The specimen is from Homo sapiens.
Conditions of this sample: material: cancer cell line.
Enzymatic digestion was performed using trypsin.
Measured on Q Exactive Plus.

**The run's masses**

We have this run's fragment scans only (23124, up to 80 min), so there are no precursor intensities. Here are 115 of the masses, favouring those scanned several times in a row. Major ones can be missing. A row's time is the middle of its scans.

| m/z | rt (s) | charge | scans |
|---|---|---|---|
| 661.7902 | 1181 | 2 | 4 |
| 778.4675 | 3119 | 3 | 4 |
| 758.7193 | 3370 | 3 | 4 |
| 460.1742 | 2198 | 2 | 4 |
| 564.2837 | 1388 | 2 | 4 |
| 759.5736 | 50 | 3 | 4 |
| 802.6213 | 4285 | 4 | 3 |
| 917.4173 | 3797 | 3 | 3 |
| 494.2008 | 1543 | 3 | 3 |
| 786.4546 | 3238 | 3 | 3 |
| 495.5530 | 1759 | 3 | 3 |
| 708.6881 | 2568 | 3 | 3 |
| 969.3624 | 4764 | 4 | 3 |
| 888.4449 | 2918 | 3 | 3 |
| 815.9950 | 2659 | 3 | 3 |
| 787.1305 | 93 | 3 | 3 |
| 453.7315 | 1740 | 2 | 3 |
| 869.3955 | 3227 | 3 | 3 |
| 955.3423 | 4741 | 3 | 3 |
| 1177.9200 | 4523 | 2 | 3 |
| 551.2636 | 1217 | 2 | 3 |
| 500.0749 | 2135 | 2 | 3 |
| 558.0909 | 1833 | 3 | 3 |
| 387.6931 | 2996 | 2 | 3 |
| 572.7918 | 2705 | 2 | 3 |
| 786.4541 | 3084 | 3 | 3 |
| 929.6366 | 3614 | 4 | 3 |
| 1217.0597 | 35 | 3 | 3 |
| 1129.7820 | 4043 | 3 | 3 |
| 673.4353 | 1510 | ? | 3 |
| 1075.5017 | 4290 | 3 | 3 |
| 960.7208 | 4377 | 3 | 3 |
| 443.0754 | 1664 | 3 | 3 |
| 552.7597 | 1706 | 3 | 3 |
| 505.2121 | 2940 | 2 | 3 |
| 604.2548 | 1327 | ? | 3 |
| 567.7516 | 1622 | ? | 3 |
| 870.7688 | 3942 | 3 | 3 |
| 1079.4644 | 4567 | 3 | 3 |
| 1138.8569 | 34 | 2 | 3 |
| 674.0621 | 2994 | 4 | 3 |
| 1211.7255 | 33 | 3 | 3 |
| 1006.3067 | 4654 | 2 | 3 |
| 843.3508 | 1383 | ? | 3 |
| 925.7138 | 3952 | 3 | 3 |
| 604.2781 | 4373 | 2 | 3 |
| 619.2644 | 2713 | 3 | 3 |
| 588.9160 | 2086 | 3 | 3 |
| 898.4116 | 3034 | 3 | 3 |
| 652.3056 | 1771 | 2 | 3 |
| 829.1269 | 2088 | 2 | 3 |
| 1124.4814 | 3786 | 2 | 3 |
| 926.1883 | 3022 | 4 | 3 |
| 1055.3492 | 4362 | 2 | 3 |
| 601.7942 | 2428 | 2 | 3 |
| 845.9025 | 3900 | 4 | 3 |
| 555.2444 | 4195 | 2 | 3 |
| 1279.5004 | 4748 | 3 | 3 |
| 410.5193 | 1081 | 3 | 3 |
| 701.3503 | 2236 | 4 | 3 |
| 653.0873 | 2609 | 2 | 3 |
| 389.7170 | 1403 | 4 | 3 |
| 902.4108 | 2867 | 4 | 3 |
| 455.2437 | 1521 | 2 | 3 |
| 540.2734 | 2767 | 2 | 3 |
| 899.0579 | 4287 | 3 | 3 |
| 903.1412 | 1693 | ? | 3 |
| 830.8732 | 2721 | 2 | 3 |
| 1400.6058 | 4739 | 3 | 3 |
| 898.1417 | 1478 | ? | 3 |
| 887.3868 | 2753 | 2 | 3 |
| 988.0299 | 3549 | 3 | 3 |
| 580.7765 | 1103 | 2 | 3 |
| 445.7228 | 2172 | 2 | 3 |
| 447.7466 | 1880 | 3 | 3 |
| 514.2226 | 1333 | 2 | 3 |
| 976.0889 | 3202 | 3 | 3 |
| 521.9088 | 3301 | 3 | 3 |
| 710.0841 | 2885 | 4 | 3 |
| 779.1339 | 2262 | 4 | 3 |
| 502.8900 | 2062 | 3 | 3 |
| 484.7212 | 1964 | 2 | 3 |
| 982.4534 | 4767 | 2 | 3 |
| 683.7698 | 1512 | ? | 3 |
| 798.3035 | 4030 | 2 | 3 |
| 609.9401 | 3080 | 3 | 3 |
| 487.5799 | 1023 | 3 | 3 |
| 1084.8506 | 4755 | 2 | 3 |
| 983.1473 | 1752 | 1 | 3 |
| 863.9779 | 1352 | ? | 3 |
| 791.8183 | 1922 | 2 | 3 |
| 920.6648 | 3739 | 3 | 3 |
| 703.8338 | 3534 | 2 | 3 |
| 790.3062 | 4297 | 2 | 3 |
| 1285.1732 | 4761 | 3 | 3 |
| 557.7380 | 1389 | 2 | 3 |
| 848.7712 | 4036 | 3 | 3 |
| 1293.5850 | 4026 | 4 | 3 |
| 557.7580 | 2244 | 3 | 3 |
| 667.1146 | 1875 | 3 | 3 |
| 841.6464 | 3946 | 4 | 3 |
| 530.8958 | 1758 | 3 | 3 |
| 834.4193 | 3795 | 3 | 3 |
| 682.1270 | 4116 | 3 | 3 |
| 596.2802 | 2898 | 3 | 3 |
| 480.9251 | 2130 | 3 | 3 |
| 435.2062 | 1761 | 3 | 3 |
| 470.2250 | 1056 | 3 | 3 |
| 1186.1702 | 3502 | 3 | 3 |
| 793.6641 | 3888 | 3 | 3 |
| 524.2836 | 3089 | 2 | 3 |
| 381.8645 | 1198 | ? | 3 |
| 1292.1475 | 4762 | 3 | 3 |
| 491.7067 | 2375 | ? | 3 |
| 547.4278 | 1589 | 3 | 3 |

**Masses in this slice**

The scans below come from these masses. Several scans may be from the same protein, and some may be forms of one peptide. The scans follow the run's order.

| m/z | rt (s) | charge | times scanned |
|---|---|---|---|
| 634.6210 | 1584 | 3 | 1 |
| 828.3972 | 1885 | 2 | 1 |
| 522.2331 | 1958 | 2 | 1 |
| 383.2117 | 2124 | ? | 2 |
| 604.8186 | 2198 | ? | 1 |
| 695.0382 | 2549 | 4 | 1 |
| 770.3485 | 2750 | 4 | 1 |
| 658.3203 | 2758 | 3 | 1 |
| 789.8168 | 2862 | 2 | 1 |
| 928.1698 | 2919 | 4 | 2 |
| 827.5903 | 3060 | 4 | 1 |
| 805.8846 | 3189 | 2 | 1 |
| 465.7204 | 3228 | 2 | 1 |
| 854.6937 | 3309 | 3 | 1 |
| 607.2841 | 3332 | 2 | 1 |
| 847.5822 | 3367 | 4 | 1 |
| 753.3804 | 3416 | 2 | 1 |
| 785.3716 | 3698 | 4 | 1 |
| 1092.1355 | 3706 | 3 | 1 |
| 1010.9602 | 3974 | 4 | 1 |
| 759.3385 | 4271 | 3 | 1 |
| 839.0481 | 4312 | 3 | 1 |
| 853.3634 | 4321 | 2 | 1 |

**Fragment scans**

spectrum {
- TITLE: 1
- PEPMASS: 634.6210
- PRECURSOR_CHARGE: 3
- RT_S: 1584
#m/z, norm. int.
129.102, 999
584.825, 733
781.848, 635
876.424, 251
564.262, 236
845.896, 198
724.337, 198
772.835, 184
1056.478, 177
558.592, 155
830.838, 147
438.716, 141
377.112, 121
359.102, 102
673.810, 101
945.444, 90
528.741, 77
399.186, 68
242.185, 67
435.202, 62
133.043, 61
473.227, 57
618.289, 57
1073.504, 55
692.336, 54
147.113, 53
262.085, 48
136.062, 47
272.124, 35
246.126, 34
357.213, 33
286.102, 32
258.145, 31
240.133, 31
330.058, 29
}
Potential peptides:
#1 IKDTC[+57.0215]IQS[+79.9663]PSKEC[+57.0215]QK (very strong, 99%)
Explained peaks:
| m/z | ion |
|---|---|
| 129.102 | y1-H2O |
| 133.043 | imm C(cam) |
| 147.113 | y1 |
| 242.185 | b2 |
| 258.145 | y2-NH3 |
| 262.085 | int. TC[+57.0215] |
| 357.213 | b3 |
| 359.102 | int. DTC[+57.0215]-H2O |
| 377.112 | int. DTC[+57.0215] |
| 435.202 | y3 |
| 438.716 | y7^2 |
| 473.227 | y8-H3PO4^2 |
| 618.289 | b5 |
| 673.810 | y11-H3PO4^2 |
| 692.336 | y5 |
| 724.337 | y12-H3PO4^2 |
| 781.848 | y13-H3PO4^2 |
| 830.838 | y13^2 |
| 845.896 | y14-H3PO4^2 |
| 876.424 | y7 |
| 945.444 | y8-H3PO4 |
| 1073.504 | y9-H3PO4 |

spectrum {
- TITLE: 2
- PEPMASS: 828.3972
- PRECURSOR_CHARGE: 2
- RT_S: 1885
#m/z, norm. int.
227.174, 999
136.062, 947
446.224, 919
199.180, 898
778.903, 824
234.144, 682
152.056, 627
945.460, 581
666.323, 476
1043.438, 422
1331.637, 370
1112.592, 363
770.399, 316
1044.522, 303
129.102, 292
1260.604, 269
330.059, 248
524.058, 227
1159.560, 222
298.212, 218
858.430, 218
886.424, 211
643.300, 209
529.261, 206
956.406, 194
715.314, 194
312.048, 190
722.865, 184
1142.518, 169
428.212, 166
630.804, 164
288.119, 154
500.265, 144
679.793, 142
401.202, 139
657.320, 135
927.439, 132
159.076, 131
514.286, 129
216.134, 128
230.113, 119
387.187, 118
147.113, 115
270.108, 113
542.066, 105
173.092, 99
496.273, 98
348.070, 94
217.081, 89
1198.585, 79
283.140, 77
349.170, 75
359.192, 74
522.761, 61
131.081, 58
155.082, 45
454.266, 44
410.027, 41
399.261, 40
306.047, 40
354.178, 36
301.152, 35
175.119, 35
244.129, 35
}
Potential peptides:
#1 ILATDVSSKNT[+79.9663]PDSK (very strong, 99%)
Explained peaks:
| m/z | ion |
|---|---|
| 129.102 | y1-H2O |
| 147.113 | y1 |
| 155.082 | int. AT-H2O |
| 173.092 | int. AT |
| 199.180 | a2 |
| 216.134 | y2-H2O |
| 217.081 | int. TD |
| 227.174 | b2 |
| 234.144 | y2 |
| 270.108 | int. ATD-H2O |
| 288.119 | int. ATD |
| 298.212 | b3 |
| 349.170 | y3 |
| 387.187 | int. ATDV |
| 399.261 | b4 |
| 401.202 | int. LATD |
| 428.212 | y4-H2O |
| 446.224 | y4 |
| 496.273 | b5-H2O |
| 514.286 | b5 |
| 529.261 | y5-H3PO4 |
| 630.804 | y12-H3PO4^2 |
| 643.300 | y6-H3PO4 |
| 666.323 | y13-H3PO4^2 |
| 679.793 | y12^2 |
| 715.314 | y13^2 |
| 722.865 | y14-H3PO4^2 |
| 858.430 | y8-H3PO4 |
| 945.460 | y9-H3PO4 |
| 956.406 | y8 |
| 1043.438 | y9 |
| 1044.522 | y10-H3PO4 |
| 1112.592 | b11-H3PO4 |
| 1159.560 | y11-H3PO4 |
| 1260.604 | y12-H3PO4 |
| 1331.637 | y13-H3PO4 |

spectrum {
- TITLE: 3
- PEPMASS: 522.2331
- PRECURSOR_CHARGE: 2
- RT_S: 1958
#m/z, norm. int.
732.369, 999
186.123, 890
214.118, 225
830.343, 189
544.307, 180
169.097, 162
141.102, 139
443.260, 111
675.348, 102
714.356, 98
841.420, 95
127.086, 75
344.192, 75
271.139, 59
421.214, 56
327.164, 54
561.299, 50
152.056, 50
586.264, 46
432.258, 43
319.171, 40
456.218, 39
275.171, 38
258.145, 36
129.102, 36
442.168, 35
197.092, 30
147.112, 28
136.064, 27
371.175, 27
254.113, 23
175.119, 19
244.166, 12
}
Potential peptides:
#1 NVGMTVS[+79.9663]QK (very strong, 99%)
Explained peaks:
| m/z | ion |
|---|---|
| 129.102 | y1-H2O |
| 147.112 | y1 |
| 186.123 | a2 |
| 197.092 | b2-NH3 |
| 214.118 | b2 |
| 254.113 | b3-NH3 |
| 258.145 | y2-NH3 |
| 271.139 | b3 |
| 275.171 | y2 |
| 344.192 | y3-H3PO4 |
| 442.168 | y3 |
| 443.260 | y4-H3PO4 |
| 544.307 | y5-H3PO4 |
| 675.348 | y6-H3PO4 |
| 732.369 | y7-H3PO4 |
| 830.343 | y7 |

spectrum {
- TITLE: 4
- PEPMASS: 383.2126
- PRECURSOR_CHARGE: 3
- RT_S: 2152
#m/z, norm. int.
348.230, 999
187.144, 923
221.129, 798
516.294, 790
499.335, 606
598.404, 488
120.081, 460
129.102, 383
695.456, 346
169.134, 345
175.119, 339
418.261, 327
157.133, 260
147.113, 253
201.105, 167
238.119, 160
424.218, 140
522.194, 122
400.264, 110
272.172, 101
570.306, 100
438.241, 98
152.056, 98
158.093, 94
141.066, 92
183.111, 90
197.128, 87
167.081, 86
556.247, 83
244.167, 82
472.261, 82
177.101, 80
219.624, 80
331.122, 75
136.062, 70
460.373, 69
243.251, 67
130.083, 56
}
Potential peptides:
#1 TIS[+79.9663]APVVRPK (strong, 90%)
#2 T[+79.9663]ISAPVVRPK (very weak, 5%)
The doubt is over which residue is modified.
Explained peaks, assuming the first:
| m/z | ion |
|---|---|
| 129.102 | y1-H2O |
| 147.113 | y1 |
| 187.144 | a2 |
| 197.128 | b2-H2O |
| 244.167 | y2 |
| 348.230 | y6^2 |
| 400.264 | y3 |
| 418.261 | y8-H3PO4^2 |
| 499.335 | y4 |
| 598.404 | y5 |
| 695.456 | y6 |

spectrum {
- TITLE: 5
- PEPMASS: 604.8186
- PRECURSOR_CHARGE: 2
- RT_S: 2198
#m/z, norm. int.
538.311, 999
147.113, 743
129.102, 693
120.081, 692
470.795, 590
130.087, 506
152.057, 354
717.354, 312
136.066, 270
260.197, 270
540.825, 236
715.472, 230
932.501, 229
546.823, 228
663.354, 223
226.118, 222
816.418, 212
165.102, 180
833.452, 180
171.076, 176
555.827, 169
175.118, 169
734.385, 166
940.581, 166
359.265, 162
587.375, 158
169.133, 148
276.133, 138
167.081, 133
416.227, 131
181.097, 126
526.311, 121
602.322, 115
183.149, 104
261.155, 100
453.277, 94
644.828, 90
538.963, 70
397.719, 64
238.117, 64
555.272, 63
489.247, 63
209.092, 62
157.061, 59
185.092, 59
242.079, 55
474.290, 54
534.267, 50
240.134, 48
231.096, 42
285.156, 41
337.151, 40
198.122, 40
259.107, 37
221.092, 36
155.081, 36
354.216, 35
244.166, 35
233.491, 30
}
Potential peptides:
#1 ST[+79.9663]PQKLDVIK (weak, 60%)
#2 S[+79.9663]TPQKLDVIK (very weak, 35%)
The doubt is over which residue is modified.
Explained peaks, assuming the first:
| m/z | ion |
|---|---|
| 129.102 | y1-H2O |
| 130.087 | y1-NH3 |
| 147.113 | y1 |
| 171.076 | b2-H3PO4 |
| 260.197 | y2 |
| 359.265 | y3 |
| 470.795 | y8^2 |
| 474.290 | y4 |
| 555.827 | precursor-H3PO4^2 |
| 587.375 | y5 |
| 715.472 | y6 |
| 940.581 | y8 |

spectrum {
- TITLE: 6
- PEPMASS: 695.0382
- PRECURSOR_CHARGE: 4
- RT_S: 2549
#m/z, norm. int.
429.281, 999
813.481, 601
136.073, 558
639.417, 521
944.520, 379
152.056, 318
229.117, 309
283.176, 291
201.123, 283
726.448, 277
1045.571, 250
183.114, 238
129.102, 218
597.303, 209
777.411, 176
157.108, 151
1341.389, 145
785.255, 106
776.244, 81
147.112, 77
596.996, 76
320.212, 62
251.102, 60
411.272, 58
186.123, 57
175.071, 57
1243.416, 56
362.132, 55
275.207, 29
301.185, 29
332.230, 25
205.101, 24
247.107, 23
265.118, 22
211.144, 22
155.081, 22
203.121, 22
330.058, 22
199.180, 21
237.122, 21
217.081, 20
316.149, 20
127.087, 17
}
Potential peptides:
#1 LDSS[+79.9663]EMDHSENEDYTMSSPLPGKK (weak, 50%)
#2 LDSSEMDHS[+79.9663]ENEDYTMSSPLPGKK (weak, 45%)
The doubt is over which residue is modified.
Explained peaks, assuming the first:
| m/z | ion |
|---|---|
| 127.087 | int. PG-CO |
| 129.102 | y1-H2O |
| 136.073 | imm Y |
| 147.112 | y1 |
| 155.081 | int. PG |
| 175.071 | int. SS |
| 186.123 | int. GK |
| 201.123 | a2 |
| 211.144 | int. PL |
| 217.081 | int. SE |
| 229.117 | b2 |
| 237.122 | int. YT-CO |
| 247.107 | int. YT-H2O |
| 265.118 | int. YT |
| 275.207 | y2 |
| 283.176 | int. PGK |
| 316.149 | b3 |
| 320.212 | y6^2 |
| 332.230 | y3 |
| 411.272 | y4-H2O |
| 429.281 | y4 |
| 639.417 | y6 |
| 726.448 | y7 |
| 776.244 | b13-H2O^2 |
| 785.255 | b13^2 |
| 813.481 | y8 |
| 944.520 | y9 |
| 1045.571 | y10 |

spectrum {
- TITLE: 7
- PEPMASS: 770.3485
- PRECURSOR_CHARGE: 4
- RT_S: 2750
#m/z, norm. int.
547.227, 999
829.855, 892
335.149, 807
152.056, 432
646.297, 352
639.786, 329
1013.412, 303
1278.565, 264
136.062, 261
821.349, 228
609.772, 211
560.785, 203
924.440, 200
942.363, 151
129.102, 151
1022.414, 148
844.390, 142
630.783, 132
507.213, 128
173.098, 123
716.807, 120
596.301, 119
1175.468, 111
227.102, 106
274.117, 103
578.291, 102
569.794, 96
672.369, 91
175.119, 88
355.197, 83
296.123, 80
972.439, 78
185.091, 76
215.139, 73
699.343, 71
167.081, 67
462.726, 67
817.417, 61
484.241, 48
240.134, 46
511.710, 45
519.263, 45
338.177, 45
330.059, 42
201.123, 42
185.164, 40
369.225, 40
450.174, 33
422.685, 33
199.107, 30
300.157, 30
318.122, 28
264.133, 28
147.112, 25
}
Potential peptides:
#1 LTHS[+79.9663]LSTSDITAIPEKENEGNDVPDC[+57.0215]R (weak, 40%)
#2 LTHSLS[+79.9663]TSDITAIPEKENEGNDVPDC[+57.0215]R (very weak, 25%)
#3 LTHSLST[+79.9663]SDITAIPEKENEGNDVPDC[+57.0215]R (very weak, 10%)
#4 LTHSLSTS[+79.9663]DITAIPEKENEGNDVPDC[+57.0215]R (very weak, 10%)
The doubt is over which residue is modified.
Explained peaks, assuming the first:
| m/z | ion |
|---|---|
| 175.119 | y1 |
| 199.107 | int. PE-CO |
| 201.123 | int. LS |
| 215.139 | b2 |
| 227.102 | int. PE |
| 274.117 | y4^2 |
| 318.122 | y2-NH3 |
| 335.149 | y2 |
| 355.197 | int. PEK |
| 450.174 | y3 |
| 462.726 | b9-H3PO4^2 |
| 484.241 | int. PEKE |
| 511.710 | b9^2 |
| 519.263 | b10-H3PO4^2 |
| 547.227 | y4 |
| 569.794 | b11-H3PO4^2 |
| 609.772 | b11-H2O^2 |
| 646.297 | y5 |
| 716.807 | y12^2 |
| 821.349 | y14-NH3^2 |
| 829.855 | y14^2 |
| 924.440 | b9-H3PO4 |
| 972.439 | y17^2 |
| 1022.414 | b9 |
| 1175.468 | y10 |

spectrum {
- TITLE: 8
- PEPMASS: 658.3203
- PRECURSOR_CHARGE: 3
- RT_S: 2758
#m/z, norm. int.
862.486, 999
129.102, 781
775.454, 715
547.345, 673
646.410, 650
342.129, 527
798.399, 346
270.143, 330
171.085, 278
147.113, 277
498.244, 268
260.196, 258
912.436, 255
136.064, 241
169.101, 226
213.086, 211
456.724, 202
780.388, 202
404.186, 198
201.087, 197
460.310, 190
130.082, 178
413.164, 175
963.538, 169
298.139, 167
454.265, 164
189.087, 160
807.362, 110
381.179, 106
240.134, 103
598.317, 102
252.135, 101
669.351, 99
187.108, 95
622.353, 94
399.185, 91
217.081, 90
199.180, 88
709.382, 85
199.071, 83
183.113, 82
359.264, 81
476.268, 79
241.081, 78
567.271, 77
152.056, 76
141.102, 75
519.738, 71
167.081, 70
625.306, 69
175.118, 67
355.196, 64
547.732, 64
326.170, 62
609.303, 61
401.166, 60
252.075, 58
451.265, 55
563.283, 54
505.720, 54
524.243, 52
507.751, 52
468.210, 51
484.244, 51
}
Potential peptides:
#1 S[+79.9663]SLKAEAENTSEVSTVLK (moderate, 75%)
#2 SS[+79.9663]LKAEAENTSEVSTVLK (very weak, 25%)
The doubt is over which residue is modified.
Explained peaks, assuming the first:
| m/z | ion |
|---|---|
| 129.102 | y1-H2O |
| 147.113 | y1 |
| 187.108 | int. VS |
| 189.087 | int. TS |
| 199.071 | int. SE-H2O |
| 201.087 | int. AE |
| 217.081 | int. SE |
| 260.196 | y2 |
| 270.143 | b3-H3PO4 |
| 359.264 | y3 |
| 401.166 | int. AEAE |
| 456.724 | b9-H3PO4^2 |
| 460.310 | y4 |
| 547.345 | y5 |
| 598.317 | b6-H3PO4 |
| 646.410 | y6 |
| 669.351 | b7-H3PO4 |
| 775.454 | y7 |
| 798.399 | b8-H3PO4 |
| 862.486 | y8 |
| 912.436 | b9-H3PO4 |
| 963.538 | y9 |

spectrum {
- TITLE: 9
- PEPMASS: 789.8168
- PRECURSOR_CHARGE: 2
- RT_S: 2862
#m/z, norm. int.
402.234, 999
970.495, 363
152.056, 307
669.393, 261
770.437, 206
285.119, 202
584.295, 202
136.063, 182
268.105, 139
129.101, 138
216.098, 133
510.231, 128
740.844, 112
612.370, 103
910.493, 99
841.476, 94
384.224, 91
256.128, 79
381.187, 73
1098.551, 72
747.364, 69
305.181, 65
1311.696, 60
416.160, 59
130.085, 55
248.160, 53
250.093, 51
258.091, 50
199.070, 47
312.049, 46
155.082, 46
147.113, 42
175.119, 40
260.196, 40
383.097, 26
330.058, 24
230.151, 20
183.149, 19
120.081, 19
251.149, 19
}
Potential peptides:
#1 TNS[+79.9663]MGS[+79.9663]ATGPLPGTK (very strong, 99%)
Explained peaks:
| m/z | ion |
|---|---|
| 129.101 | y1-H2O |
| 130.085 | y1-NH3 |
| 147.113 | y1 |
| 155.082 | int. GP |
| 199.070 | b2-NH3 |
| 216.098 | b2 |
| 230.151 | y2-H2O |
| 248.160 | y2 |
| 256.128 | int. TGP |
| 285.119 | b3-H3PO4 |
| 305.181 | y3 |
| 383.097 | b3 |
| 384.224 | y4-H2O |
| 402.234 | y4 |
| 416.160 | b4-H3PO4 |
| 612.370 | y6 |
| 669.393 | y7 |
| 770.437 | y8 |
| 841.476 | y9 |
| 910.493 | y10-H3PO4 |
| 1098.551 | y12-H3PO4 |

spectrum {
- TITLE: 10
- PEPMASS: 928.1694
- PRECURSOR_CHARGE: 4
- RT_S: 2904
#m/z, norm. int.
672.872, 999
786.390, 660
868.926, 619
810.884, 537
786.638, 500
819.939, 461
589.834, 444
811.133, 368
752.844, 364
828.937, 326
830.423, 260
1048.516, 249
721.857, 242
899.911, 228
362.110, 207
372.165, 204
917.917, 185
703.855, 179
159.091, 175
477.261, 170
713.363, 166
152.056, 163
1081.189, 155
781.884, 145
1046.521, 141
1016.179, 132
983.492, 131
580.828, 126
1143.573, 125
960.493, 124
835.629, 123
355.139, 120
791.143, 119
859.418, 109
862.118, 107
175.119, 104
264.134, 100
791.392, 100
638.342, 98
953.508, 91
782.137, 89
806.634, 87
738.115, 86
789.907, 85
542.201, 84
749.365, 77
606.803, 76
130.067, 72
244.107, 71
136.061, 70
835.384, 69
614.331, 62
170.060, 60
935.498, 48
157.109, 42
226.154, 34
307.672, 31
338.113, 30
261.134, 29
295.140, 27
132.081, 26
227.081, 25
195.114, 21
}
Potential peptides:
#1 WGQPPS[+79.9663]PTPVPRPPDADPNT[+79.9663]PS[+79.9663]PKPLEGRPER (weak, 55%)
#2 WGQPPSPT[+79.9663]PVPRPPDADPNT[+79.9663]PS[+79.9663]PKPLEGRPER (very weak, 25%)
The doubt is over which residue is modified.
Explained peaks, assuming the first:
| m/z | ion |
|---|---|
| 157.109 | y1-H2O |
| 159.091 | imm W |
| 175.119 | y1 |
| 244.107 | b2 |
| 307.672 | y5^2 |
| 355.139 | b3-NH3 |
| 362.110 | int. PPS[+79.9663] |
| 372.165 | b3 |
| 477.261 | y8^2 |
| 580.828 | y10-H2O^2 |
| 589.834 | y10^2 |
| 614.331 | y5 |
| 672.872 | y12-H3PO4^2 |
| 721.857 | y12^2 |
| 835.384 | y29^4 |
| 835.629 | y29^4 iso1 |
| 868.926 | y15-H3PO4^2 |
| 917.917 | y15^2 |
| 935.498 | y8-H2O |
| 953.508 | y8 |

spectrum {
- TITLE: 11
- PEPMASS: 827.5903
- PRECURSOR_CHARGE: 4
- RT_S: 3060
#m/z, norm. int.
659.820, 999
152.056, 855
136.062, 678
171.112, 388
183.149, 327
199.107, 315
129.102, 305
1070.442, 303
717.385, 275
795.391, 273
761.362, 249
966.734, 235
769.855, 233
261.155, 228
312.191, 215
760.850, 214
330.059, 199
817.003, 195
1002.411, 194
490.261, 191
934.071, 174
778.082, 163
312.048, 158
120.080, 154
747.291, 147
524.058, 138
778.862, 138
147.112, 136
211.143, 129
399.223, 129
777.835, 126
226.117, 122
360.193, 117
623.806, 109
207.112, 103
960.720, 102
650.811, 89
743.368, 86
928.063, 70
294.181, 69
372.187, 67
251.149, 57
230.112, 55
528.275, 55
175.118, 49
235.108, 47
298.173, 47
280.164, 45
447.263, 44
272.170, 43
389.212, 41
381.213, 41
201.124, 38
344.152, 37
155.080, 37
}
Potential peptides:
#1 TPLSFTNPLHS[+79.9663]DDS[+79.9663]DSDERNSDGAVTQNK (weak, 60%)
#2 TPLSFT[+79.9663]NPLHS[+79.9663]DDSDSDERNSDGAVTQNK (very weak, 5%)
#3 TPLSFT[+79.9663]NPLHSDDS[+79.9663]DSDERNSDGAVTQNK (very weak, 5%)
The doubt is over which residue is modified.
Explained peaks, assuming the first:
| m/z | ion |
|---|---|
| 120.080 | imm F |
| 129.102 | y1-H2O |
| 147.112 | y1 |
| 171.112 | a2 |
| 199.107 | b2 |
| 261.155 | y2 |
| 280.164 | int. PLS-H2O |
| 294.181 | b3-H2O |
| 298.173 | int. PLS |
| 312.191 | b3 |
| 372.187 | y3-NH3 |
| 381.213 | b4-H2O |
| 389.212 | y3 |
| 399.223 | b4 |
| 490.261 | y4 |
| 528.275 | b5-H2O |
| 650.811 | y12-H2O^2 |
| 659.820 | y12^2 |
| 717.385 | y7 |
| 743.368 | b7-H2O |
| 760.850 | y14^2 |

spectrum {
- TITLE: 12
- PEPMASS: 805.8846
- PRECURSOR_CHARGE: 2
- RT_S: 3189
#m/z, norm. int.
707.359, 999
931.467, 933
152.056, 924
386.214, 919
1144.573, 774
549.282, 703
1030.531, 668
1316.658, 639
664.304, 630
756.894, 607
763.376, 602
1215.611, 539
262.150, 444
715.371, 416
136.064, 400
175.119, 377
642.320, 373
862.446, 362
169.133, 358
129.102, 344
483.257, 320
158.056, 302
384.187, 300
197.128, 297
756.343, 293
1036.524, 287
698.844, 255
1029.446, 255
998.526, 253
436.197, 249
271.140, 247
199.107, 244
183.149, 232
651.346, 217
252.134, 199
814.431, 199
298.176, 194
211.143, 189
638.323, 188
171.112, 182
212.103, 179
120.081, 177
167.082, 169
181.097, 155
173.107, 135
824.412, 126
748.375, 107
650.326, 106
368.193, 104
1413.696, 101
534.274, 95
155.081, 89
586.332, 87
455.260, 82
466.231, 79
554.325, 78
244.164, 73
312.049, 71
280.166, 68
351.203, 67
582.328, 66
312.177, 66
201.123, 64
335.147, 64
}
Potential peptides:
#1 VPTANVS[+79.9663]VVDLTC[+57.0215]R (very strong, 99%)
Explained peaks:
| m/z | ion |
|---|---|
| 169.133 | a2 |
| 171.112 | int. PT-CO |
| 175.119 | y1 |
| 181.097 | int. PT-H2O |
| 197.128 | b2 |
| 199.107 | int. PT |
| 280.166 | b3-H2O |
| 298.176 | b3 |
| 335.147 | y2 |
| 351.203 | b4-H2O |
| 384.187 | int. PTAN |
| 436.197 | y3 |
| 455.260 | a5 |
| 466.231 | b5-NH3 |
| 483.257 | b5 |
| 549.282 | y4 |
| 582.328 | b6 |
| 651.346 | b7-H3PO4 |
| 664.304 | y5 |
| 707.359 | y13-H3PO4^2 |
| 756.343 | y13^2 |
| 756.894 | precursor-H3PO4^2 |
| 763.376 | y6 |
| 862.446 | y7 |
| 931.467 | y8-H3PO4 |
| 1029.446 | y8 |
| 1030.531 | y9-H3PO4 |
| 1144.573 | y10-H3PO4 |
| 1215.611 | y11-H3PO4 |
| 1316.658 | y12-H3PO4 |

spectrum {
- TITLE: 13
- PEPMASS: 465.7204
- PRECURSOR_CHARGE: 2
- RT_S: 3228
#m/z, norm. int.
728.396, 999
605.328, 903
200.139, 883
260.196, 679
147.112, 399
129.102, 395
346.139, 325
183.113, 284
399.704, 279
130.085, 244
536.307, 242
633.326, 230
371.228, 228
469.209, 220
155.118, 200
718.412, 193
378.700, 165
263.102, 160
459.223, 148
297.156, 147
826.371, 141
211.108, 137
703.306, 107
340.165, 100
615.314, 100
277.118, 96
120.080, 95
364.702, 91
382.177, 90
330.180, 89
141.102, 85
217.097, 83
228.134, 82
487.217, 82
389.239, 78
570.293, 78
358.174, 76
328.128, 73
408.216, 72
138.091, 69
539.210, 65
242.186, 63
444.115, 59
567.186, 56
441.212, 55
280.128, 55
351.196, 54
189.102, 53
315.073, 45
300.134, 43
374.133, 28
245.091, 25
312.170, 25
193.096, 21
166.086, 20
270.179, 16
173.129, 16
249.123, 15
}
Potential peptides:
#1 NLS[+79.9663]FEIK (very strong, 98%)
Explained peaks:
| m/z | ion |
|---|---|
| 120.080 | imm F |
| 129.102 | y1-H2O |
| 130.085 | y1-NH3 |
| 147.112 | y1 |
| 200.139 | a2 |
| 211.108 | b2-NH3 |
| 228.134 | b2 |
| 242.186 | y2-H2O |
| 249.123 | int. FE-CO |
| 260.196 | y2 |
| 277.118 | int. FE |
| 297.156 | b3-H3PO4 |
| 315.073 | int. S[+79.9663]F |
| 371.228 | y3-H2O |
| 389.239 | y3 |
| 444.115 | int. S[+79.9663]FE |
| 536.307 | y4 |
| 605.328 | y5-H3PO4 |
| 703.306 | y5 |
| 718.412 | y6-H3PO4 |

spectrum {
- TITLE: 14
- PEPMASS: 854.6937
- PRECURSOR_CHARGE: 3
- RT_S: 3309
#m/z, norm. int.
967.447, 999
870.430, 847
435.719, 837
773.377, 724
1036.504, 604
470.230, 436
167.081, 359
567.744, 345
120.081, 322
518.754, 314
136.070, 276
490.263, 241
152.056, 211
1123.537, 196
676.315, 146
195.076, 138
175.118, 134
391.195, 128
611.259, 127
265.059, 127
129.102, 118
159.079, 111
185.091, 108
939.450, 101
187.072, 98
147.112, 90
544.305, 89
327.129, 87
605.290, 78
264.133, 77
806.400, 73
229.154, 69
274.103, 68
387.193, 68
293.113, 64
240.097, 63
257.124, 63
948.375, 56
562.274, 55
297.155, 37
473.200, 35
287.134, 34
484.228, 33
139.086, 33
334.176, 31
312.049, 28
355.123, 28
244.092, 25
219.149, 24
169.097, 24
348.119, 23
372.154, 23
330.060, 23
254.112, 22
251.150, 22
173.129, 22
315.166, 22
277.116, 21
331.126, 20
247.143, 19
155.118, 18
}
Potential peptides:
#1 DASAQQDSYEFVSPS[+79.9663]PPADVSER (very strong, 99%)
Explained peaks:
| m/z | ion |
|---|---|
| 120.081 | imm F |
| 159.079 | a2 |
| 167.081 | int. SP-H2O |
| 169.097 | int. PA |
| 175.118 | y1 |
| 185.091 | int. SP |
| 187.072 | b2 |
| 219.149 | int. FV-CO |
| 244.092 | int. QD |
| 247.143 | int. FV |
| 257.124 | int. QQ |
| 265.059 | int. PS[+79.9663] |
| 274.103 | b3 |
| 277.116 | int. EF |
| 287.134 | y2-NH3 |
| 293.113 | int. YE |
| 327.129 | b4-H2O |
| 331.126 | int. QDS |
| 334.176 | int. FVS |
| 387.193 | y7^2 |
| 391.195 | y3 |
| 435.719 | y8^2 |
| 470.230 | y9-H3PO4^2 |
| 473.200 | b5 |
| 490.263 | y4 |
| 518.754 | y10-H3PO4^2 |
| 562.274 | y11-H3PO4^2 |
| 567.744 | y10^2 |
| 605.290 | y5 |
| 611.259 | y11^2 |
| 676.315 | y6 |
| 773.377 | y7 |
| 870.430 | y8 |
| 939.450 | y9-H3PO4 |
| 948.375 | b9-H2O |
| 1036.504 | y10-H3PO4 |
| 1123.537 | y11-H3PO4 |

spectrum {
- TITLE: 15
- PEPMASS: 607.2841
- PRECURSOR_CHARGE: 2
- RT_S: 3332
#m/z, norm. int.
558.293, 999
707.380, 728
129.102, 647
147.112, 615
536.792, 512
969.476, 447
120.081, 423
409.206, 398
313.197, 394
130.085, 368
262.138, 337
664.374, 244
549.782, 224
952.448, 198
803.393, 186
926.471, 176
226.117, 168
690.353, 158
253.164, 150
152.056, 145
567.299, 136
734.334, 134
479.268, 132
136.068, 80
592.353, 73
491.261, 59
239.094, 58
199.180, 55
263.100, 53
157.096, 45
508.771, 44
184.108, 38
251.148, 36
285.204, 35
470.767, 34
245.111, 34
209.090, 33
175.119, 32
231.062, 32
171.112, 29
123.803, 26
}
Potential peptides: none found

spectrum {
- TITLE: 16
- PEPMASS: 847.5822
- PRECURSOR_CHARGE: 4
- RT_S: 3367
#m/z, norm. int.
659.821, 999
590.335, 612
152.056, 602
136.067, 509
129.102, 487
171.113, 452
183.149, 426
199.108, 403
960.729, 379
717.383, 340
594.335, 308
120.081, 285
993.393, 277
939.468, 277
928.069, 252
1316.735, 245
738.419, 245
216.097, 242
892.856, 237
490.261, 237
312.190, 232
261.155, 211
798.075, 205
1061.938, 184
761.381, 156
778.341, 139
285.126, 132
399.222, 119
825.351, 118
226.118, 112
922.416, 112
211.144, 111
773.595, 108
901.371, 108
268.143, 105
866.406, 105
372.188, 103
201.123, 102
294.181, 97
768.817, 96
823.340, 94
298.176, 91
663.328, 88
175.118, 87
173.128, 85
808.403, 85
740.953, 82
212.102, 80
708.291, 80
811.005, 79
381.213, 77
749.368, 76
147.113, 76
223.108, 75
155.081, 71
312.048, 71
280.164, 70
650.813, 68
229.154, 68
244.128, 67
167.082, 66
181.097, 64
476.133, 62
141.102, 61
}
Potential peptides:
#1 TPLSFTNPLHS[+79.9663]DDS[+79.9663]DS[+79.9663]DERNSDGAVTQNK (weak, 40%)
#2 TPLSFTNPLHS[+79.9663]DDSDS[+79.9663]DERNS[+79.9663]DGAVTQNK (very weak, 25%)
#3 TPLSFTNPLHS[+79.9663]DDS[+79.9663]DSDERNS[+79.9663]DGAVTQNK (very weak, 20%)
The doubt is over which residue is modified.
Explained peaks, assuming the first:
| m/z | ion |
|---|---|
| 120.081 | imm F |
| 129.102 | y1-H2O |
| 147.113 | y1 |
| 171.113 | a2 |
| 181.097 | b2-H2O |
| 199.108 | b2 |
| 244.128 | y2-NH3 |
| 261.155 | y2 |
| 280.164 | int. PLS-H2O |
| 294.181 | b3-H2O |
| 298.176 | int. PLS |
| 312.190 | b3 |
| 372.188 | y3-NH3 |
| 381.213 | b4-H2O |
| 399.222 | b4 |
| 490.261 | y4 |
| 650.813 | y12-H2O^2 |
| 659.821 | y12^2 |
| 717.383 | y7 |
| 761.381 | b7 |
| 892.856 | y16-H3PO4^2 |

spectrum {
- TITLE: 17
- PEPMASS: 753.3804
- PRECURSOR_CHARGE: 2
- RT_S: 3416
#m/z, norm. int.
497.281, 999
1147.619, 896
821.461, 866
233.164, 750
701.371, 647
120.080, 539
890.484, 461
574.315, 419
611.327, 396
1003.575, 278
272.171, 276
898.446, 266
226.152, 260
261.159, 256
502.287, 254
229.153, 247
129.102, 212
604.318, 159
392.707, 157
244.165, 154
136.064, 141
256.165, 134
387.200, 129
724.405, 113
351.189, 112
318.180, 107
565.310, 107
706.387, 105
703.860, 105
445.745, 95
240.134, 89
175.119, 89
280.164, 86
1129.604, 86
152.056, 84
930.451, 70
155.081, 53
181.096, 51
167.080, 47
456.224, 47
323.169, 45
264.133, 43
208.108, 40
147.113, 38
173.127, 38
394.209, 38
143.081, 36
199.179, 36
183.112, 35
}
Potential peptides:
#1 FIGSIS[+79.9663]PLNPQPR (very strong, 99%)
Explained peaks:
| m/z | ion |
|---|---|
| 120.080 | imm F |
| 175.119 | y1 |
| 233.164 | a2 |
| 261.159 | b2 |
| 272.171 | y2 |
| 318.180 | b3 |
| 323.169 | int. PQP |
| 387.200 | b4-H2O |
| 445.745 | y8-H3PO4^2 |
| 497.281 | y4 |
| 502.287 | y9-H3PO4^2 |
| 574.315 | y11-H3PO4^2 |
| 611.327 | y5 |
| 724.405 | y6 |
| 821.461 | y7 |
| 890.484 | y8-H3PO4 |
| 1003.575 | y9-H3PO4 |
| 1147.619 | y11-H3PO4 |

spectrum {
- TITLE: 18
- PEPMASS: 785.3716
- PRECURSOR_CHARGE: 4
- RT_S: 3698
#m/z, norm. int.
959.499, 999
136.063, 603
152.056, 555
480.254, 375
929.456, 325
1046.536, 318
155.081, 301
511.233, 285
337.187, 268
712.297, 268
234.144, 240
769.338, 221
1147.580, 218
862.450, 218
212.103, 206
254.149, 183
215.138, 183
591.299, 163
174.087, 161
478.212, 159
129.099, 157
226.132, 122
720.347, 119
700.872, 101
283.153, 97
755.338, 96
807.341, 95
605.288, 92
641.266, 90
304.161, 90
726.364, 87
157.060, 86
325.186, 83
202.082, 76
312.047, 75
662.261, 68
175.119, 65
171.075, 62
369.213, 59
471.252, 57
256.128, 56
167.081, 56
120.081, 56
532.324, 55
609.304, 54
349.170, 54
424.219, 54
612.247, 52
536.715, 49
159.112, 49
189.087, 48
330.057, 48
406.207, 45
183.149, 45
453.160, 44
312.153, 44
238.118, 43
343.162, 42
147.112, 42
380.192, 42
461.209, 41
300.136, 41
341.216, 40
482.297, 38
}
Potential peptides:
#1 NSPMAQT[+79.9663]PPC[+57.0215]HLPNIPGVTSPGTLIEDSK (moderate, 80%)
#2 NS[+79.9663]PMAQTPPC[+57.0215]HLPNIPGVTSPGTLIEDSK (very weak, 10%)
The doubt is over which residue is modified.
Explained peaks, assuming the first:
| m/z | ion |
|---|---|
| 147.112 | y1 |
| 174.087 | a2 |
| 202.082 | b2 |
| 234.144 | y2 |
| 238.118 | int. PGT-H2O |
| 254.149 | int. PGV |
| 256.128 | int. PGT |
| 300.136 | int. PMA |
| 325.186 | int. LPN |
| 343.162 | int. TSPG |
| 349.170 | y3 |
| 369.213 | int. PGTL |
| 471.252 | y9-H2O^2 |
| 478.212 | y4 |
| 480.254 | y9^2 |
| 482.297 | int. PGTLI |
| 591.299 | y5 |
| 605.288 | int. PPC[+57.0215]HL |
| 612.247 | b6-NH3 |
| 862.450 | y8 |
| 959.499 | y9 |
| 1046.536 | y10 |
| 1147.580 | y11 |

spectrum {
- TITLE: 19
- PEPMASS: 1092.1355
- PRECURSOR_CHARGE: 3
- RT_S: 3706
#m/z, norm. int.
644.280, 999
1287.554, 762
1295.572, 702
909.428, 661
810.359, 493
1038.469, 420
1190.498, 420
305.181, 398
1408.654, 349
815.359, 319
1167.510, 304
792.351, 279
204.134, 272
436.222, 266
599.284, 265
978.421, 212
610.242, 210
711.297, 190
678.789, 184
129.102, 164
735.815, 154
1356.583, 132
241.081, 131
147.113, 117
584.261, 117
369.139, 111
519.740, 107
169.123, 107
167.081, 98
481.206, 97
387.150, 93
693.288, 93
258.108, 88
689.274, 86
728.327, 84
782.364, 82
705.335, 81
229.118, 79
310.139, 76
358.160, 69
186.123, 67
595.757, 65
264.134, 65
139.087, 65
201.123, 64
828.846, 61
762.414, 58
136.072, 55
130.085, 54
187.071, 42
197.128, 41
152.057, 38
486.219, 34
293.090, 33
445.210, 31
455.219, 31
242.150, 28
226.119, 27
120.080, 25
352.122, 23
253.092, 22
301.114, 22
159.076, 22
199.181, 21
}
Potential peptides: no confident match

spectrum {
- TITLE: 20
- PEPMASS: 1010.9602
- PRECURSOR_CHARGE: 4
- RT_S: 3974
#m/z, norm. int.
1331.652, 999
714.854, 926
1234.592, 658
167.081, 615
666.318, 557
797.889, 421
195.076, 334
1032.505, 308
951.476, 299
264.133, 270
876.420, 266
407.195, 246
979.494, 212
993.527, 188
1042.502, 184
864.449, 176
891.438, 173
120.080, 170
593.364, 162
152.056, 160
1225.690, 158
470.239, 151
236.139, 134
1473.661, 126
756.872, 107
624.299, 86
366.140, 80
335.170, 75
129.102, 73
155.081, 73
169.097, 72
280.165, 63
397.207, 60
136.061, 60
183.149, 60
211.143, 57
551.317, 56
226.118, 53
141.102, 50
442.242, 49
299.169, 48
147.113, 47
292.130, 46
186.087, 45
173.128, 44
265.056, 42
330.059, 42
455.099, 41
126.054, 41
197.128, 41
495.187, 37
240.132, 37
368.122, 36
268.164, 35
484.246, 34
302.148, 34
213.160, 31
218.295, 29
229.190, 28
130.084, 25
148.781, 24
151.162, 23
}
Potential peptides:
#1 SLS[+79.9663]PILPGRHS[+79.9663]PAPPPDPGFPAPS[+79.9663]PPPADSPSEGFSLK (moderate, 65%)
#2 S[+79.9663]LSPILPGRHS[+79.9663]PAPPPDPGFPAPS[+79.9663]PPPADSPSEGFSLK (very weak, 25%)
The doubt is over which residue is modified.
Explained peaks, assuming the first:
| m/z | ion |
|---|---|
| 120.080 | imm F |
| 129.102 | y1-H2O |
| 130.084 | y1-NH3 |
| 141.102 | int. PA-CO |
| 147.113 | y1 |
| 155.081 | int. PG |
| 169.097 | int. PA |
| 173.128 | a2 |
| 183.149 | int. PI-CO |
| 211.143 | int. PI |
| 265.056 | int. S[+79.9663]P |
| 268.164 | int. LPG |
| 292.130 | int. GFS |
| 302.148 | int. PGF |
| 368.122 | b3 |
| 407.195 | int. PPPD |
| 470.239 | int. PGFPA |
| 551.317 | y5 |
| 593.364 | b6-H3PO4 |
| 714.854 | y14^2 |
| 797.889 | y16-H3PO4^2 |
| 864.449 | y8 |
| 891.438 | b17-H3PO4^2 |
| 951.476 | y9 |
| 1032.505 | y21-H3PO4^2 |
| 1234.592 | y12 |
| 1331.652 | y13 |
| 1473.661 | b13 |

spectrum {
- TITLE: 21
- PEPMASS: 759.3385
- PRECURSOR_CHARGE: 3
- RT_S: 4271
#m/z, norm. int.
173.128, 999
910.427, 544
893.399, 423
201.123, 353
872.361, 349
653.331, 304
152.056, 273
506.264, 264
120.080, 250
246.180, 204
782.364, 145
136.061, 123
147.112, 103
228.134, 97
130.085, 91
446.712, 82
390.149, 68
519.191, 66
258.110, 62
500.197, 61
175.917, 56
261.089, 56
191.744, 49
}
Potential peptides:
#1 SLDS[+79.9663]DLSDGPVTVQEFMEVK (weak, 45%)
#2 SLDSDLS[+79.9663]DGPVTVQEFMEVK (very weak, 35%)
The doubt is over which residue is modified.
Explained peaks, assuming the first:
| m/z | ion |
|---|---|
| 120.080 | imm F |
| 130.085 | y1-NH3 |
| 147.112 | y1 |
| 173.128 | a2 |
| 201.123 | b2 |
| 228.134 | int. VQ |
| 246.180 | y2 |
| 258.110 | int. QE |
| 261.089 | int. ME |
| 446.712 | y7-H2O^2 |
| 500.197 | b5-H3PO4 |
| 506.264 | y4 |
| 653.331 | y5 |
| 782.364 | y6 |
| 872.361 | b9-H3PO4 |
| 893.399 | y7-NH3 |
| 910.427 | y7 |

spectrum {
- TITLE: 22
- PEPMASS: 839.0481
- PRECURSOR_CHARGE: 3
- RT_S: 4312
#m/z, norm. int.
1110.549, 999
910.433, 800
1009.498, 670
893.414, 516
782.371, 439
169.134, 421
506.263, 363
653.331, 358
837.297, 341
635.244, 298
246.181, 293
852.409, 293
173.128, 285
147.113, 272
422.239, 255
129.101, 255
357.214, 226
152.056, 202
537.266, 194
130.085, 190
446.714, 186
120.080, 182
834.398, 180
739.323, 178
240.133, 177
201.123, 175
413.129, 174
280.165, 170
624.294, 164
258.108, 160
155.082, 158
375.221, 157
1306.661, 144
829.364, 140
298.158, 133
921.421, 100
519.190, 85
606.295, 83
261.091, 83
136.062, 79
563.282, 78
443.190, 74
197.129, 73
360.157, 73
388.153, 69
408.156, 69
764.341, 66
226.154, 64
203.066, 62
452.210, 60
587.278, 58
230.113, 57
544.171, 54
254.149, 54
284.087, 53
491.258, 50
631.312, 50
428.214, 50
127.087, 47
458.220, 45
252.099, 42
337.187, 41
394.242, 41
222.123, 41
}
Potential peptides:
#1 [-17.0265]-QKS[+79.9663]LDSDLSDGPVTVQEFMEVK (very strong, 98%)
Explained peaks:
| m/z | ion |
|---|---|
| 120.080 | imm F |
| 129.101 | y1-H2O |
| 130.085 | y1-NH3 |
| 147.113 | y1 |
| 155.082 | b3-H3PO4^2 |
| 169.134 | int. PV-CO |
| 173.128 | int. LS-CO |
| 197.129 | int. PV |
| 201.123 | int. LS |
| 203.066 | int. DS |
| 222.123 | b2-H2O |
| 230.113 | int. QE-CO |
| 240.133 | b2 |
| 246.181 | y2 |
| 252.099 | b4-NH3^2 |
| 254.149 | int. GPV |
| 258.108 | int. QE |
| 261.091 | int. ME |
| 357.214 | y3-H2O |
| 360.157 | int. MEV |
| 375.221 | y3 |
| 408.156 | int. EFM |
| 422.239 | b4-H3PO4 |
| 446.714 | y7-H2O^2 |
| 458.220 | int. TVQE |
| 506.263 | y4 |
| 537.266 | b5-H3PO4 |
| 624.294 | b6-H3PO4 |
| 635.244 | b5 |
| 653.331 | y5 |
| 739.323 | b7-H3PO4 |
| 782.371 | y6 |
| 837.297 | b7 |
| 852.409 | b8-H3PO4 |
| 893.414 | y7-NH3 |
| 910.433 | y7 |
| 1009.498 | y8 |
| 1110.549 | y9 |
| 1306.661 | y11 |

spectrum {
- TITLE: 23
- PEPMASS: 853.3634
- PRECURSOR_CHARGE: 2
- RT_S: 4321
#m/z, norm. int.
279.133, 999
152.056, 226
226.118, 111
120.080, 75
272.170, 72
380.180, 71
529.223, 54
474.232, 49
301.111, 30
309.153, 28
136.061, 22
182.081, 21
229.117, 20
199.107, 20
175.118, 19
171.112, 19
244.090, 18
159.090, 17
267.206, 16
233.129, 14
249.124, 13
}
Potential peptides:
#1 IDQGDLMT[+79.9663]PQFTPY (moderate, 75%)
Explained peaks:
| m/z | ion |
|---|---|
| 120.080 | imm F |
| 171.112 | int. TP-CO |
| 182.081 | y1 |
| 199.107 | int. TP |
| 226.118 | int. PQ |
| 229.117 | b2 |
| 244.090 | int. DQ |
| 249.124 | int. FT |
| 279.133 | y2 |
| 301.111 | int. DQG |
| 380.180 | y3 |
| 474.232 | int. PQFT |
| 529.223 | b5 |

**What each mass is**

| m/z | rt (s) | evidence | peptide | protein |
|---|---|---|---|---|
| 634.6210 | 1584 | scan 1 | IKDTC[+57.0215]IQS[+79.9663]PSKEC[+57.0215]QK | CENPC |
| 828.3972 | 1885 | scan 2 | ILATDVSSKNT[+79.9663]PDSK | CENPC |
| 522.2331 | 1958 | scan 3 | NVGMTVS[+79.9663]QK | ARHGEF18 |
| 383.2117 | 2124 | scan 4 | TIS[+79.9663]APVVRPK (site uncertain) | MDM4 |
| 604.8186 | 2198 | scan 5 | ST[+79.9663]PQKLDVIK (site uncertain) | NEK9 |
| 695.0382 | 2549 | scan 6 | LDSS[+79.9663]EMDHSENEDYTMSSPLPGKK (site uncertain) | PDS5B |
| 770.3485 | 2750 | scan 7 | LTHS[+79.9663]LSTSDITAIPEKENEGNDVPDC[+57.0215]R (site uncertain) | MDM4 |
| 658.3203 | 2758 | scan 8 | S[+79.9663]SLKAEAENTSEVSTVLK (site uncertain) | PKN1 |
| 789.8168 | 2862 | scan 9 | TNS[+79.9663]MGS[+79.9663]ATGPLPGTK | ZNF609 |
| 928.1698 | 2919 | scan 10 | WGQPPS[+79.9663]PTPVPRPPDADPNT[+79.9663]PS[+79.9663]PKPLEGRPER (uncertain) | CHD4, if the peptide is right |
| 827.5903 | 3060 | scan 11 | TPLSFTNPLHS[+79.9663]DDS[+79.9663]DSDERNSDGAVTQNK (uncertain) | PTPN12, if the peptide is right |
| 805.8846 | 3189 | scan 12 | VPTANVS[+79.9663]VVDLTC[+57.0215]R | GAPDH |
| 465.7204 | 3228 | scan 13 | NLS[+79.9663]FEIK | PTPN12 |
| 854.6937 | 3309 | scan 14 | DASAQQDSYEFVSPS[+79.9663]PPADVSER | BARD1 |
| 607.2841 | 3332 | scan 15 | no label | - |
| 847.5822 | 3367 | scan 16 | TPLSFTNPLHS[+79.9663]DDS[+79.9663]DS[+79.9663]DERNSDGAVTQNK (site uncertain) | PTPN12 |
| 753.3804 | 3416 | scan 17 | FIGSIS[+79.9663]PLNPQPR | AKNA |
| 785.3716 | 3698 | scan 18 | NSPMAQT[+79.9663]PPC[+57.0215]HLPNIPGVTSPGTLIEDSK (site uncertain) | EIF4EBP2 |
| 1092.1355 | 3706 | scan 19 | no label | - |
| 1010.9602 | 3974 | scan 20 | SLS[+79.9663]PILPGRHS[+79.9663]PAPPPDPGFPAPS[+79.9663]PPPADSPSEGFSLK (site uncertain) | ARHGEF18 |
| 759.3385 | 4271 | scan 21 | SLDS[+79.9663]DLSDGPVTVQEFMEVK (site uncertain) | GIT2 |
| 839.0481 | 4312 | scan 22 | [-17.0265]-QKS[+79.9663]LDSDLSDGPVTVQEFMEVK | GIT2 |
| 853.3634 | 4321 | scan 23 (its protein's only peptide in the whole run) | IDQGDLMT[+79.9663]PQFTPY (uncertain) | MAPKAPK5, if the peptide is right (rests on one peptide) |

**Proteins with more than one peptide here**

- Scans 1 and 2: 2 peptides of Centromere protein C (CENPC, Q03188). These scans cover residues 66-80 and 120-134 of its 943 residues.
- Scans 3 and 20: 2 peptides of Rho guanine nucleotide exchange factor 18 (ARHGEF18, Q6ZSZ5). These scans cover residues 344-352 and 1289-1326 of its 1361 residues.
- Scans 4 and 7: 2 peptides of Protein Mdm4 (MDM4, O15151). These scans cover residues 337-363 and 365-374 of its 490 residues.
- Scans 13 and 16: 2 peptides of Tyrosine-protein phosphatase non-receptor type 12 (PTPN12, Q05209). These scans cover residues 433-439 and 593-621 of its 780 residues. Scan 11 may belong here too.
- Scans 21 and 22: 2 peptides of ARF GTPase-activating protein GIT2 (GIT2, Q14161). These scans cover residues 413-434 of its 759 residues.